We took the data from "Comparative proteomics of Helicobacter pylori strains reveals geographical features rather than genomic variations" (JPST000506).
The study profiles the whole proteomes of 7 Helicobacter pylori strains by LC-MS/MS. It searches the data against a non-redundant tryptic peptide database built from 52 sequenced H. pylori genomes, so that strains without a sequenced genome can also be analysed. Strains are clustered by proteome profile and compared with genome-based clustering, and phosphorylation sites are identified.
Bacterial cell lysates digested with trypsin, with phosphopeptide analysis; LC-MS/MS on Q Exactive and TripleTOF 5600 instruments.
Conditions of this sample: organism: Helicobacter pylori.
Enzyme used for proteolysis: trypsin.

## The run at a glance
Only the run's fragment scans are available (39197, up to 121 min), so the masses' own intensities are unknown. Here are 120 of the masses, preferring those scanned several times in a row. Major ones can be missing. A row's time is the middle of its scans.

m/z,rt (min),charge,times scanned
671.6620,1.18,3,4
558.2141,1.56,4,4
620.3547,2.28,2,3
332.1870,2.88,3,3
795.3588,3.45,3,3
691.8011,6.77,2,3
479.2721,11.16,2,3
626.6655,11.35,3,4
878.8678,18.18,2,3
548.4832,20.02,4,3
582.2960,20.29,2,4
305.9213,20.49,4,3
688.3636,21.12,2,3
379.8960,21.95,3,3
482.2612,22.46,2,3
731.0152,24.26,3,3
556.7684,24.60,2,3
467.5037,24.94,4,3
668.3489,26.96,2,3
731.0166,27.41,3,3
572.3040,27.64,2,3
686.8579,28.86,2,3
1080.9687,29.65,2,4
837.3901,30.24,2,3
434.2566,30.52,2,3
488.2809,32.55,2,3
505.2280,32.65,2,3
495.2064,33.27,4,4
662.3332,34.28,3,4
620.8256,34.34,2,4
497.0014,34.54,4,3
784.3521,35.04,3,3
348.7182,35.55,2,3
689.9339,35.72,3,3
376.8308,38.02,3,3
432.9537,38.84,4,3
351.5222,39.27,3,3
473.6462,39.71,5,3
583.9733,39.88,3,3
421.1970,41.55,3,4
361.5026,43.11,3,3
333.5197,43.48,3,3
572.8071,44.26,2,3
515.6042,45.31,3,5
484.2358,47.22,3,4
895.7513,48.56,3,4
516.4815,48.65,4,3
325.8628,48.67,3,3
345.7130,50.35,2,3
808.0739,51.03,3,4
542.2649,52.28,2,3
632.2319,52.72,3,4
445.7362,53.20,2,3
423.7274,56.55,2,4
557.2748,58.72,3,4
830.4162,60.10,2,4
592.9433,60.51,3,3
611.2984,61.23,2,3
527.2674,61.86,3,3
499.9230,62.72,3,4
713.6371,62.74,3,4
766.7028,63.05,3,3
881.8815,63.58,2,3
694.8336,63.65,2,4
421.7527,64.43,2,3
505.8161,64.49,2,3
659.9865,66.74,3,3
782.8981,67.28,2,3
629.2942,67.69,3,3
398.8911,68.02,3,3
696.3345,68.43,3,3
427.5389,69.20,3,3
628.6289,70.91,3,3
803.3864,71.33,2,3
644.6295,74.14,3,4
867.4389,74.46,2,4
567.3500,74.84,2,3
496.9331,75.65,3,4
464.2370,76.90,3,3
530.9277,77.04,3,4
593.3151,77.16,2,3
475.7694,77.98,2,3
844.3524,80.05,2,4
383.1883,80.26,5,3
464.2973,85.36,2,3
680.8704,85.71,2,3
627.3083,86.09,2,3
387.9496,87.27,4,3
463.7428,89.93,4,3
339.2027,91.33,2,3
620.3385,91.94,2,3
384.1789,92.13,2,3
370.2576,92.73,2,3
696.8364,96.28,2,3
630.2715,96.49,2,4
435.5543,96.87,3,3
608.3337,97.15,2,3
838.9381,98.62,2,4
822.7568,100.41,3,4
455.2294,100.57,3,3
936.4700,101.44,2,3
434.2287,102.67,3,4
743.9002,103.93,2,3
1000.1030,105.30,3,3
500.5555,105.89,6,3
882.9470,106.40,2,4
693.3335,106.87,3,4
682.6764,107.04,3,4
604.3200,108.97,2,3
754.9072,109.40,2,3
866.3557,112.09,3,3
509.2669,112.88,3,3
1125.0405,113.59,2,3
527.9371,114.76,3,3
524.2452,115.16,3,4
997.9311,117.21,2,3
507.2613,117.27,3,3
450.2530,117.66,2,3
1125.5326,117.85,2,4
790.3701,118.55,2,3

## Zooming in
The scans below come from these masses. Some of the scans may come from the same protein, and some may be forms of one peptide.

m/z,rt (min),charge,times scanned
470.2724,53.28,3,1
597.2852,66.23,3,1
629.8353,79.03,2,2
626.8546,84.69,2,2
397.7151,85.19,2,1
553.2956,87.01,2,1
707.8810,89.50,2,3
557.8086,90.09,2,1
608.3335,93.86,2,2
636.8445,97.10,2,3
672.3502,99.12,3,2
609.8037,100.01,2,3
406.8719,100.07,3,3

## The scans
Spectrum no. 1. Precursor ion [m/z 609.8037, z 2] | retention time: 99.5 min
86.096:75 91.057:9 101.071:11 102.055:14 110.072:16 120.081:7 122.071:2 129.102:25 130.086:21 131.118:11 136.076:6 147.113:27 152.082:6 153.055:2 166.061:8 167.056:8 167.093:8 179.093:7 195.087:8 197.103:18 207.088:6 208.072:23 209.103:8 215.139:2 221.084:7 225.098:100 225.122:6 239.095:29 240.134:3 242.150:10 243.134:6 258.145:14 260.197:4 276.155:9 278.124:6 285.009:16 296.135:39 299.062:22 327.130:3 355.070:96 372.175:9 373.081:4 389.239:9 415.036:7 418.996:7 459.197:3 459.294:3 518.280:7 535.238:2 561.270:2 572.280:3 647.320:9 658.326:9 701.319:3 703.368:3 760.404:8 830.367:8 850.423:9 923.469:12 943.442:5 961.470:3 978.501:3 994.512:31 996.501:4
Suggested sequence: SHAYLEELEK [0.99]
From: Triosephosphate isomerase (tpiA, A0A7K1NY68)
Marked peaks:
m/z 86.096: imm L/I
m/z 102.055: imm E
m/z 110.072: imm H
m/z 129.102: y1-H2O+
m/z 130.086: y1-NH3+
m/z 136.076: imm Y
m/z 147.113: y1+
m/z 197.103: a2+
m/z 207.088: b2-H2O+
m/z 209.103: internal-HA
m/z 215.139: internal-LE-CO
m/z 225.098: b2+
m/z 225.122: internal-LE-H2O
m/z 243.134: internal-LE
m/z 258.145: y2-H2O+
m/z 276.155: y2+
m/z 278.124: b3-H2O+
m/z 296.135: b3+
m/z 372.175: internal-LEE
m/z 389.239: y3+
m/z 459.197: b4+
m/z 518.280: y4+
m/z 535.238: internal-YLEE
m/z 572.280: b5+
m/z 647.320: y5+
m/z 701.319: b6+
m/z 760.404: y6+
m/z 830.367: b7+
m/z 923.469: y7+
m/z 943.442: b8+
m/z 994.512: y8+

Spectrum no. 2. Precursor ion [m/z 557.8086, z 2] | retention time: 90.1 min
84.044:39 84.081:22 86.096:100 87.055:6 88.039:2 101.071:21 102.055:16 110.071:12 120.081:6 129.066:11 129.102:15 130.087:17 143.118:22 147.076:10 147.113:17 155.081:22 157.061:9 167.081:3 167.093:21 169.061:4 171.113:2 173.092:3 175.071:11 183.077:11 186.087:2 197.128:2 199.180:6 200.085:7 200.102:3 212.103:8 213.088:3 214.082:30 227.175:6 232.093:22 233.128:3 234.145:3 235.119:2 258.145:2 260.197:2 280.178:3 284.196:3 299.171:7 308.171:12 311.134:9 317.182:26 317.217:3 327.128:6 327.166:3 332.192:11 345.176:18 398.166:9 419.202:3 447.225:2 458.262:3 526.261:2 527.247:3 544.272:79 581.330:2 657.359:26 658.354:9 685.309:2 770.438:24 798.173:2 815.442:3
Suggested sequence: SSGIIIPDNAK [0.99]
From: Co-chaperonin GroES (groES, P0A0R3)
Marked peaks:
m/z 84.081: imm K-NH3
m/z 86.096: imm L/I
m/z 87.055: imm N
m/z 88.039: imm D
m/z 129.102: y1-H2O+
m/z 130.087: y1-NH3+
m/z 143.118: internal-GI-CO
m/z 147.076: a2+
m/z 147.113: y1+
m/z 157.061: b2-H2O+
m/z 171.113: internal-GI
m/z 175.071: b2+
m/z 186.087: internal-NA
m/z 199.180: internal-II-CO
m/z 213.088: internal-PD
m/z 214.082: b3-H2O+
m/z 227.175: internal-II
m/z 232.093: b3+
m/z 258.145: internal-SGI
m/z 284.196: internal-GII
m/z 317.182: a4+
m/z 327.128: internal-PDN
m/z 327.166: b4-H2O+
m/z 332.192: y3+
m/z 345.176: b4+
m/z 398.166: internal-PDNA
m/z 447.225: y4+
m/z 458.262: b5+
m/z 526.261: y5-H2O+
m/z 527.247: y5-NH3+
m/z 544.272: y5+
m/z 657.359: y6+
m/z 770.438: y7+

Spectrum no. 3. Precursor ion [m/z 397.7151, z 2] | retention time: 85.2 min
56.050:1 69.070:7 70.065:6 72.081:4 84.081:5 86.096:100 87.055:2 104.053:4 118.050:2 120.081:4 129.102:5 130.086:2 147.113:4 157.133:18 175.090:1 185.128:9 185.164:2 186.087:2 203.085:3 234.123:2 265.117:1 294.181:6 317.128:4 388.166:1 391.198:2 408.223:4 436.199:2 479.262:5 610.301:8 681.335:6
Suggested sequence: IAMANFK [0.99]
From: Triosephosphate isomerase (tpiA, A0A7K1NY68)
Marked peaks:
m/z 84.081: imm K-NH3
m/z 86.096: imm L/I
m/z 87.055: imm N
m/z 104.053: imm M
m/z 120.081: imm F
m/z 129.102: y1-H2O+
m/z 130.086: y1-NH3+
m/z 147.113: y1+
m/z 157.133: a2+
m/z 175.090: internal-AM-CO
m/z 185.128: b2+
m/z 186.087: internal-AN
m/z 203.085: internal-AM
m/z 294.181: y2+
m/z 317.128: internal-MAN
m/z 388.166: internal-AMAN
m/z 391.198: y3-NH3+
m/z 408.223: y3+
m/z 479.262: y4+
m/z 610.301: y5+
m/z 681.335: y6+

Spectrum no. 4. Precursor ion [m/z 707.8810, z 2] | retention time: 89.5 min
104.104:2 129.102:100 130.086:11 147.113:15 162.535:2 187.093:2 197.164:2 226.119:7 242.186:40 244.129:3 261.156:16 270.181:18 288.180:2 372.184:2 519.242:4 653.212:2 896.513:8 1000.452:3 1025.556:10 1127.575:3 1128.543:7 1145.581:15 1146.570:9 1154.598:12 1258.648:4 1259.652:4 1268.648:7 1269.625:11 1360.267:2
Suggested sequence: (+57.02)-VLVERLEEENK [0.85]
From: Co-chaperonin GroES (groES, P0A0R3)
Marked peaks:
m/z 129.102: a1+
m/z 130.086: y1-NH3+
m/z 147.113: y1+
m/z 242.186: a2+
m/z 244.129: y2-NH3+
m/z 261.156: y2+
m/z 270.181: b2+
m/z 372.184: y3-H2O+
m/z 519.242: y4+
m/z 896.513: b7+
m/z 1025.556: b8+
m/z 1127.575: y9-H2O+
m/z 1128.543: y9-NH3+
m/z 1145.581: y9+
m/z 1154.598: b9+
m/z 1258.648: y10+
m/z 1259.652: y10+ isotope
m/z 1268.648: b10+

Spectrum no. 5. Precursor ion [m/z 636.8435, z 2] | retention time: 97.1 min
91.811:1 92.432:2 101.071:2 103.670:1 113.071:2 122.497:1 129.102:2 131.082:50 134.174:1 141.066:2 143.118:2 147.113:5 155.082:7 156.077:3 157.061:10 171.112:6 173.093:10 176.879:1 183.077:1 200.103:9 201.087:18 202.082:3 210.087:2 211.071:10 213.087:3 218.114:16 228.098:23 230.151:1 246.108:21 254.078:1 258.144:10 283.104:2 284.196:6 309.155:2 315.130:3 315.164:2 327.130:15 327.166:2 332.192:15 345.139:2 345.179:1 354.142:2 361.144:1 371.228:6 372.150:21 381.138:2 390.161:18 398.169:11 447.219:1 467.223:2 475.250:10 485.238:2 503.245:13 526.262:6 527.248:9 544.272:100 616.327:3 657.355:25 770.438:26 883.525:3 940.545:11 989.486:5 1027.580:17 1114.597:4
Compared with scan 2, the neutral mass is about 158.07 Da heavier. The peaks in common include scan 2's y1+, y3+, y4+, y5+, y6+ and y7+. Moved by the same mass: that scan's b3+ to 390.161 (b4+ here), b4+ to 503.245 (b5+ here), b5+ to 616.327 (b6+ here).
Suggested sequence: (+57.02)-TSSGIIIPDNAK [0.90]
From: Co-chaperonin GroES (groES, P0A0R3)
Marked peaks:
m/z 129.102: y1-H2O+
m/z 131.082: a1+
m/z 143.118: internal-GI-CO
m/z 147.113: y1+
m/z 171.112: internal-GI
m/z 213.087: internal-PD
m/z 218.114: a2+
m/z 228.098: b2-H2O+
m/z 246.108: b2+
m/z 258.144: internal-SGI
m/z 284.196: internal-GII
m/z 315.130: b3-H2O+
m/z 315.164: y3-NH3+
m/z 327.130: internal-PDN
m/z 332.192: y3+
m/z 345.179: internal-SSGI
m/z 371.228: internal-SGII
m/z 372.150: b4-H2O+
m/z 390.161: b4+
m/z 398.169: internal-PDNA
m/z 447.219: y4+
m/z 475.250: a5+
m/z 485.238: b5-H2O+
m/z 503.245: b5+
m/z 526.262: y5-H2O+
m/z 527.248: y5-NH3+
m/z 544.272: y5+
m/z 616.327: b6+
m/z 657.355: y6+
m/z 770.438: y7+
m/z 883.525: y8+
m/z 940.545: y9+
m/z 1027.580: y10+
m/z 1114.597: y11+

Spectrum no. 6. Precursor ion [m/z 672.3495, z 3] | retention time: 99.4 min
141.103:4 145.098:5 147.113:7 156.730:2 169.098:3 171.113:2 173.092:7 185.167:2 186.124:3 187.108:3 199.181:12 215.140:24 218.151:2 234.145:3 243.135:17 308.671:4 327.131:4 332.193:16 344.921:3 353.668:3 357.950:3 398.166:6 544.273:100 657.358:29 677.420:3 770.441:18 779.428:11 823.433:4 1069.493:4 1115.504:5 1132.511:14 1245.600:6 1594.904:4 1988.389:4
Suggested sequence: LEEENK(+57.02)TSSGIIIPDNAK [0.10] / LEE(+57.02)ENKTSSGIIIPDNAK [0.05] / LEEE(+57.02)NKTSSGIIIPDNAK [0.05] / (+57.02)-LEEENKTSSGIIIPDNAK [0.05]
From: Co-chaperonin GroES (groES, P0A0R3), if the peptide is right
Marked peaks (best match):
m/z 147.113: y1+
m/z 171.113: internal-GI
m/z 215.140: a2+
m/z 218.151: y2+
m/z 243.135: b2+
m/z 327.131: internal-PDN
m/z 332.193: y3+
m/z 398.166: internal-PDNA
m/z 544.273: y5+
m/z 657.358: y6+
m/z 770.441: y7+
m/z 1132.511: b10+
m/z 1245.600: b11+

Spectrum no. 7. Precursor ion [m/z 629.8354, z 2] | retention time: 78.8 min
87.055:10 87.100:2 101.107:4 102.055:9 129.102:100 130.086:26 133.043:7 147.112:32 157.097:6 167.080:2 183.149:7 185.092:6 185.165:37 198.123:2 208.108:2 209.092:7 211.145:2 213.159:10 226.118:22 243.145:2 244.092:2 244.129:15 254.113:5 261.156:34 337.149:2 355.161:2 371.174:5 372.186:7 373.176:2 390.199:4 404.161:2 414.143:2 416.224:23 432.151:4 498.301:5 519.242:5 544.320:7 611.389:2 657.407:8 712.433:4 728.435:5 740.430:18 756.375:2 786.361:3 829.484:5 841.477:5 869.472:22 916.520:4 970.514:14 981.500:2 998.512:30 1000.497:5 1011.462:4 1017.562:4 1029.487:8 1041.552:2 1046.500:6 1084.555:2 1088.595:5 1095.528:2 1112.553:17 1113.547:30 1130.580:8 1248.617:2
Compared with scan 4, the neutral mass is about 156.09 Da lighter. Shared peaks include scan 4's y1+, y2+ and y4+. Moved by the same mass: that scan's b7+ to 740.430 (b6+ here), b8+ to 869.472 (b7+ here), b9+ to 998.512 (b8+ here), b10+ to 1112.553 (b9+ here).
Suggested sequence: LVERLEEENK [0.99]
From: Co-chaperonin GroES (groES, P0A0R3)
Marked peaks:
m/z 87.055: imm N
m/z 101.107: imm K
m/z 102.055: imm E
m/z 129.102: y1-H2O+
m/z 130.086: y1-NH3+
m/z 147.112: y1+
m/z 185.165: a2+
m/z 213.159: b2+
m/z 243.145: y2-H2O+
m/z 244.092: internal-EN
m/z 244.129: y2-NH3+
m/z 261.156: y2+
m/z 372.186: y3-H2O+
m/z 373.176: y3-NH3+
m/z 390.199: y3+
m/z 498.301: b4+
m/z 519.242: y4+
m/z 611.389: b5+
m/z 712.433: a6+
m/z 740.430: b6+
m/z 841.477: a7+
m/z 869.472: b7+
m/z 970.514: a8+
m/z 981.500: b8-NH3+
m/z 998.512: b8+
m/z 1029.487: y8-NH3+
m/z 1046.500: y8+
m/z 1084.555: a9+
m/z 1095.528: b9-NH3+
m/z 1112.553: b9+

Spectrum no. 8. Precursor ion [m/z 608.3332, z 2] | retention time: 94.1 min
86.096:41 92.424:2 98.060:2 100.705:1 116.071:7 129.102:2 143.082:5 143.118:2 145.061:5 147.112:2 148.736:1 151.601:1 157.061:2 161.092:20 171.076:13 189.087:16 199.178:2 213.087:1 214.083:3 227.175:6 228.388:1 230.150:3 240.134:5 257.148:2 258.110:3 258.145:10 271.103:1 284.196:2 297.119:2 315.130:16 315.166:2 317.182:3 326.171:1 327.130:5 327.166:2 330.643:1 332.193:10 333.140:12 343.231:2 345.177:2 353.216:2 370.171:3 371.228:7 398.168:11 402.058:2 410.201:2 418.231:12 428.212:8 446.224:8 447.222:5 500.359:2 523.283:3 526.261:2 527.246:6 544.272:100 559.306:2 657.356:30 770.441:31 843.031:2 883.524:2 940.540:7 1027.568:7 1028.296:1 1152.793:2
Compared with scan 5, the neutral mass is about 57.02 Da lighter. The peaks in common include scan 5's y3+, y4+, y5+, y6+, y7+, y8+, y9+ and y10+. Moved by the same mass: scan 5's b2+ to 189.087, b4+ to 333.140, b5+ to 446.224, b6+ to 559.306.
Suggested sequence: TSSGIIIPDNAK [0.99]
From: Co-chaperonin GroES (groES, P0A0R3)
Marked peaks:
m/z 86.096: imm L/I
m/z 129.102: y1-H2O+
m/z 145.061: internal-SG
m/z 147.112: y1+
m/z 161.092: a2+
m/z 171.076: b2-H2O+
m/z 189.087: b2+
m/z 199.178: internal-II-CO
m/z 213.087: internal-PD
m/z 227.175: internal-II
m/z 240.134: internal-SGI-H2O
m/z 258.110: b3-H2O+
m/z 258.145: internal-SGI
m/z 284.196: internal-GII
m/z 315.130: b4-H2O+
m/z 315.166: y3-NH3+
m/z 326.171: internal-IPD
m/z 327.130: internal-PDN
m/z 332.193: y3+
m/z 333.140: b4+
m/z 345.177: internal-SSGI
m/z 371.228: internal-SGII
m/z 398.168: internal-PDNA
m/z 418.231: a5+
m/z 428.212: b5-H2O+
m/z 446.224: b5+
m/z 447.222: y4+
m/z 526.261: y5-H2O+
m/z 527.246: y5-NH3+
m/z 544.272: y5+
m/z 559.306: b6+
m/z 657.356: y6+
m/z 770.441: y7+
m/z 883.524: y8+
m/z 940.540: y9+
m/z 1027.568: y10+

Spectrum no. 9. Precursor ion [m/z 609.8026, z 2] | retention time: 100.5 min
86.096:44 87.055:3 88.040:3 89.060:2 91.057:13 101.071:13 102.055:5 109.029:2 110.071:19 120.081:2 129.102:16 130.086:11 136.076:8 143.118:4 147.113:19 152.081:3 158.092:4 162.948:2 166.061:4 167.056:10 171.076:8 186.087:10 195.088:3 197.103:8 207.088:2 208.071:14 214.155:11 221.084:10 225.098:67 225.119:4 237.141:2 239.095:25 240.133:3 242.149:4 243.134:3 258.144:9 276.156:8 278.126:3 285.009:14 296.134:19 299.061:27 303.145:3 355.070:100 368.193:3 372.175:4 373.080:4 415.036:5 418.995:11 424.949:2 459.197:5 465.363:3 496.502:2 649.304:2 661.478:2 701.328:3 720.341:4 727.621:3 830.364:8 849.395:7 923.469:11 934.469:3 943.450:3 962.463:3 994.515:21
The same precursor as scan 1. The peaks in common include that scan's b4+, b6+, b7+, b8+, y1+, y2+, y7+ and y8+.
Suggested sequence: SHAYLEELEK [0.99]
From: Triosephosphate isomerase (tpiA, A0A7K1NY68)
Marked peaks:
m/z 86.096: imm L/I
m/z 102.055: imm E
m/z 110.071: imm H
m/z 129.102: y1-H2O+
m/z 130.086: y1-NH3+
m/z 136.076: imm Y
m/z 147.113: y1+
m/z 197.103: a2+
m/z 207.088: b2-H2O+
m/z 225.098: b2+
m/z 243.134: internal-LE
m/z 258.144: y2-H2O+
m/z 276.156: y2+
m/z 278.126: b3-H2O+
m/z 296.134: b3+
m/z 372.175: internal-LEE
m/z 459.197: b4+
m/z 701.328: b6+
m/z 830.364: b7+
m/z 923.469: y7+
m/z 943.450: b8+
m/z 994.515: y8+

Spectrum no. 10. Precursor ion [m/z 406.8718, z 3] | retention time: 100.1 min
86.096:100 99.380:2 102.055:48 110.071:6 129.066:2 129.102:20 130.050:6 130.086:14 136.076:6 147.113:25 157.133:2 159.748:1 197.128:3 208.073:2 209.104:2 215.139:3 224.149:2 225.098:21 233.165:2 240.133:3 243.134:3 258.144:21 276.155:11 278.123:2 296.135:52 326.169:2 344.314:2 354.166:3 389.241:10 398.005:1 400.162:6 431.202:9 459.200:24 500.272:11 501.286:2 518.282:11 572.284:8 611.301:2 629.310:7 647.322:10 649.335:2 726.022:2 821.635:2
Same neutral mass as scan 1, in a different charge state. Recurring here: that scan's b3+, b4+, b5+, y1+, y2+, y3+, y4+ and y5+.
Suggested sequence: SHAYLEELEK [0.99]
From: Triosephosphate isomerase (tpiA, A0A7K1NY68)
Marked peaks:
m/z 86.096: imm L/I
m/z 102.055: imm E
m/z 110.071: imm H
m/z 129.102: y1-H2O+
m/z 130.086: y1-NH3+
m/z 136.076: imm Y
m/z 147.113: y1+
m/z 209.104: internal-HA
m/z 215.139: internal-LE-CO
m/z 225.098: b2+
m/z 243.134: internal-LE
m/z 258.144: y2-H2O+
m/z 276.155: y2+
m/z 278.123: b3-H2O+
m/z 296.135: b3+
m/z 389.241: y3+
m/z 431.202: a4+
m/z 459.200: b4+
m/z 500.272: y4-H2O+
m/z 518.282: y4+
m/z 572.284: b5+
m/z 629.310: y5-H2O+
m/z 647.322: y5+

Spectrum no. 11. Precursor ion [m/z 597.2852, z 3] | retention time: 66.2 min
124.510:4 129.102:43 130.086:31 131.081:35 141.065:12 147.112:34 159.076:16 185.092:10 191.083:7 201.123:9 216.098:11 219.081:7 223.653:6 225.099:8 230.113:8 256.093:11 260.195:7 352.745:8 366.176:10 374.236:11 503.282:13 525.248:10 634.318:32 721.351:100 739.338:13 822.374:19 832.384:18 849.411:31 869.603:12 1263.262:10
Suggested sequence: GTDIHSQTTQSMENIK [0.99]
From: RidA family protein (HG562_04745, A0AAE7P7Z1)
Marked peaks:
m/z 129.102: y1-H2O+
m/z 130.086: y1-NH3+
m/z 131.081: a2+
m/z 141.065: b2-H2O+
m/z 147.112: y1+
m/z 159.076: b2+
m/z 191.083: internal-SM-CO
m/z 216.098: internal-SQ
m/z 219.081: internal-SM
m/z 225.099: internal-HS
m/z 230.113: internal-QT
m/z 256.093: b3-H2O+
m/z 260.195: y2+
m/z 366.176: internal-DIH
m/z 374.236: y3+
m/z 503.282: y4+
m/z 634.318: y5+
m/z 721.351: y6+
m/z 739.338: b7+
m/z 822.374: b15++
m/z 832.384: y7-NH3+
m/z 849.411: y7+

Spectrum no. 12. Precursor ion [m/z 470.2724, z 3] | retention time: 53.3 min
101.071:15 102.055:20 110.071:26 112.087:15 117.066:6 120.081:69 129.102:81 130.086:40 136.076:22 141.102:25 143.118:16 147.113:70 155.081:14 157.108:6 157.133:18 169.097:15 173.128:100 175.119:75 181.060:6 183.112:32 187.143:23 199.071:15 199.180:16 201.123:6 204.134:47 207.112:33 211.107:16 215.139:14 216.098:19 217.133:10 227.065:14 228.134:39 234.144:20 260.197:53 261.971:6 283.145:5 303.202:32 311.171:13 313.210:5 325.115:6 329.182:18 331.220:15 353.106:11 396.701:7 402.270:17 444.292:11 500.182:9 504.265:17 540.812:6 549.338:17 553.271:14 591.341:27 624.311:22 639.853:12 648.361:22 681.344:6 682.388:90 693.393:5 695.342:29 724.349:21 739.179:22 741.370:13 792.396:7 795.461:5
Suggested sequence: INTLLIGHSERR [0.99]
From: Triosephosphate isomerase (tpiA, A0A7K1NY68)
Marked peaks:
m/z 102.055: imm E
m/z 110.071: imm H
m/z 112.087: imm R-NH3
m/z 157.108: y1-H2O+
m/z 175.119: y1+
m/z 211.107: b2-NH3+
m/z 228.134: b2+
m/z 311.171: b3-H2O+
m/z 313.210: y2-H2O+
m/z 329.182: b3+
m/z 331.220: y2+
m/z 540.812: y9++
m/z 591.341: y10++
m/z 639.853: y11-NH3++
m/z 648.361: y11++
m/z 724.349: y6-NH3+
m/z 741.370: y6+

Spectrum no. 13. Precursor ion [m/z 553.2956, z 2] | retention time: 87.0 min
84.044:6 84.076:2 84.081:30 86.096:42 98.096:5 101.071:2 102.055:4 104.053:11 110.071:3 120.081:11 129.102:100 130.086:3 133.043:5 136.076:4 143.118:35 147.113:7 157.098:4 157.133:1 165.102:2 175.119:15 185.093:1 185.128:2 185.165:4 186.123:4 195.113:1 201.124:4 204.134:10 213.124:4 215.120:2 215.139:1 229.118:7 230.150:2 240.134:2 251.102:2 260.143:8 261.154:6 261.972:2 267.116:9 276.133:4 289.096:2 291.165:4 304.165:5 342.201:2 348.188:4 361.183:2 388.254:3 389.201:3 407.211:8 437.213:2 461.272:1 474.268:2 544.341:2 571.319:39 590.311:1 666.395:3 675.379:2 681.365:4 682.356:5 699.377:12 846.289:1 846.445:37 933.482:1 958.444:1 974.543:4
Suggested sequence: MKFQPLGER [0.99]
From: Co-chaperonin GroES (groES, P0A0R3)
Marked peaks:
m/z 84.044: imm E-H2O
m/z 84.081: imm K-NH3
m/z 86.096: imm L/I
m/z 101.071: imm Q
m/z 102.055: imm E
m/z 104.053: imm M
m/z 120.081: imm F
m/z 175.119: y1+
m/z 260.143: b2+
m/z 276.133: internal-FQ
m/z 361.183: y3+
m/z 389.201: b3-H2O+
m/z 407.211: b3+
m/z 474.268: y4+
m/z 571.319: y5+
m/z 681.365: y6-H2O+
m/z 682.356: y6-NH3+
m/z 699.377: y6+
m/z 846.445: y7+
m/z 974.543: y8+

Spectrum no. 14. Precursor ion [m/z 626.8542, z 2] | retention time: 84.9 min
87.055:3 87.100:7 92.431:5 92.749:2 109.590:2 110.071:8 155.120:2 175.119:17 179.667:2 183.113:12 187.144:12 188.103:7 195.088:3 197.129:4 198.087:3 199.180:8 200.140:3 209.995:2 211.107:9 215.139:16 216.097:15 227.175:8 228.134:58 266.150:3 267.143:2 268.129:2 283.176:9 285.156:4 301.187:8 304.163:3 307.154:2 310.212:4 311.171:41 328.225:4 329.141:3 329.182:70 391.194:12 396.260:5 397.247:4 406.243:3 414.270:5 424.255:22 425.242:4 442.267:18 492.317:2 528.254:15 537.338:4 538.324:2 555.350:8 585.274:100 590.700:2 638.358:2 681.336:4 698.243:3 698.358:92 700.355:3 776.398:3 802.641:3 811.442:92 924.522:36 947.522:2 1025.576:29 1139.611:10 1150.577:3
Against scan 12, this peptide measures about 156.10 Da lighter. Recurring here: that scan's b2+, b3+ and y1+. Moved by the same mass: that scan's y6+ to 585.274 (y5+ here).
Suggested sequence: INTLLIGHSER [0.99]
From: Triosephosphate isomerase (tpiA, A0A7K1NY68)
Marked peaks:
m/z 87.055: imm N
m/z 110.071: imm H
m/z 175.119: y1+
m/z 187.144: internal-TL-CO
m/z 188.103: internal-NT-CO
m/z 195.088: internal-GH
m/z 197.129: internal-TL-H2O
m/z 198.087: internal-NT-H2O
m/z 199.180: internal-LL-CO
m/z 200.140: a2+
m/z 211.107: b2-NH3+
m/z 215.139: internal-TL
m/z 216.097: internal-NT
m/z 227.175: internal-LL
m/z 228.134: b2+
m/z 301.187: a3+
m/z 304.163: y2+
m/z 310.212: internal-TLL-H2O
m/z 311.171: b3-H2O+
m/z 328.225: internal-TLL
m/z 329.182: b3+
m/z 391.194: y3+
m/z 414.270: a4+
m/z 424.255: b4-H2O+
m/z 425.242: b4-NH3+
m/z 442.267: b4+
m/z 528.254: y4+
m/z 537.338: b5-H2O+
m/z 538.324: b5-NH3+
m/z 555.350: b5+
m/z 585.274: y5+
m/z 681.336: y6-NH3+
m/z 698.358: y6+
m/z 811.442: y7+
m/z 924.522: y8+
m/z 1025.576: y9+
m/z 1139.611: y10+

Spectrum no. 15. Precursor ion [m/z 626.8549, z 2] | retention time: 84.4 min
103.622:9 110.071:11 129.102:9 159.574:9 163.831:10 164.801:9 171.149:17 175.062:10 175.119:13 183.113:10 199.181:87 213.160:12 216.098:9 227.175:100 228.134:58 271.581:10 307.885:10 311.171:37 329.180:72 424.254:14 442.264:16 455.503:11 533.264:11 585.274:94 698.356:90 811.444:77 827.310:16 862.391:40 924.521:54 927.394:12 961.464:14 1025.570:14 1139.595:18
Same precursor as scan 14. Recurring here: that scan's b3+, b4+, y1+, y5+, y6+, y7+, y8+ and y9+.
Suggested sequence: INTLLIGHSER [0.99]
From: Triosephosphate isomerase (tpiA, A0A7K1NY68)
Marked peaks:
m/z 110.071: imm H
m/z 175.119: y1+
m/z 199.181: internal-LL-CO
m/z 216.098: internal-NT
m/z 227.175: internal-LL
m/z 228.134: b2+
m/z 311.171: b3-H2O+
m/z 329.180: b3+
m/z 424.254: b4-H2O+
m/z 442.264: b4+
m/z 585.274: y5+
m/z 698.356: y6+
m/z 811.444: y7+
m/z 924.521: y8+
m/z 1025.570: y9+

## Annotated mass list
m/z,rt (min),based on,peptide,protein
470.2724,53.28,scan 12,INTLLIGHSERR,tpiA
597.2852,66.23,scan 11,GTDIHSQTTQSMENIK,RidA family protein (A0AAE7P7Z1)
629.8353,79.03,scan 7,LVERLEEENK,groES
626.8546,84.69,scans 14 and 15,INTLLIGHSER,tpiA
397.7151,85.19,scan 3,IAMANFK,tpiA
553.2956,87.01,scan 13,MKFQPLGER,groES
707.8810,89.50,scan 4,(+57.02)-VLVERLEEENK,groES
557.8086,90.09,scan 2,SSGIIIPDNAK,groES
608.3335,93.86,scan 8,TSSGIIIPDNAK,groES
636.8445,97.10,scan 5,(+57.02)-TSSGIIIPDNAK,groES
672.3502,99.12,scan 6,LEEENK(+57.02)TSSGIIIPDNAK (only a guess),"groES, if the peptide is right"
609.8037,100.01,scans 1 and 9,SHAYLEELEK,tpiA
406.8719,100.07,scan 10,SHAYLEELEK,tpiA

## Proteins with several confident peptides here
- Scans 1, 3, 9, 10, 12, 14 and 15: 4 peptides of Triosephosphate isomerase (tpiA, A0A7K1NY68). These scans cover residues 4-10, 18-27 and 83-94 of its 234 residues.
- Scans 2, 4, 5, 7, 8 and 13: 5 peptides of Co-chaperonin GroES (groES, P0A0R3). These scans cover residues 1-32 of its 118 residues. Scan 6 may belong here too.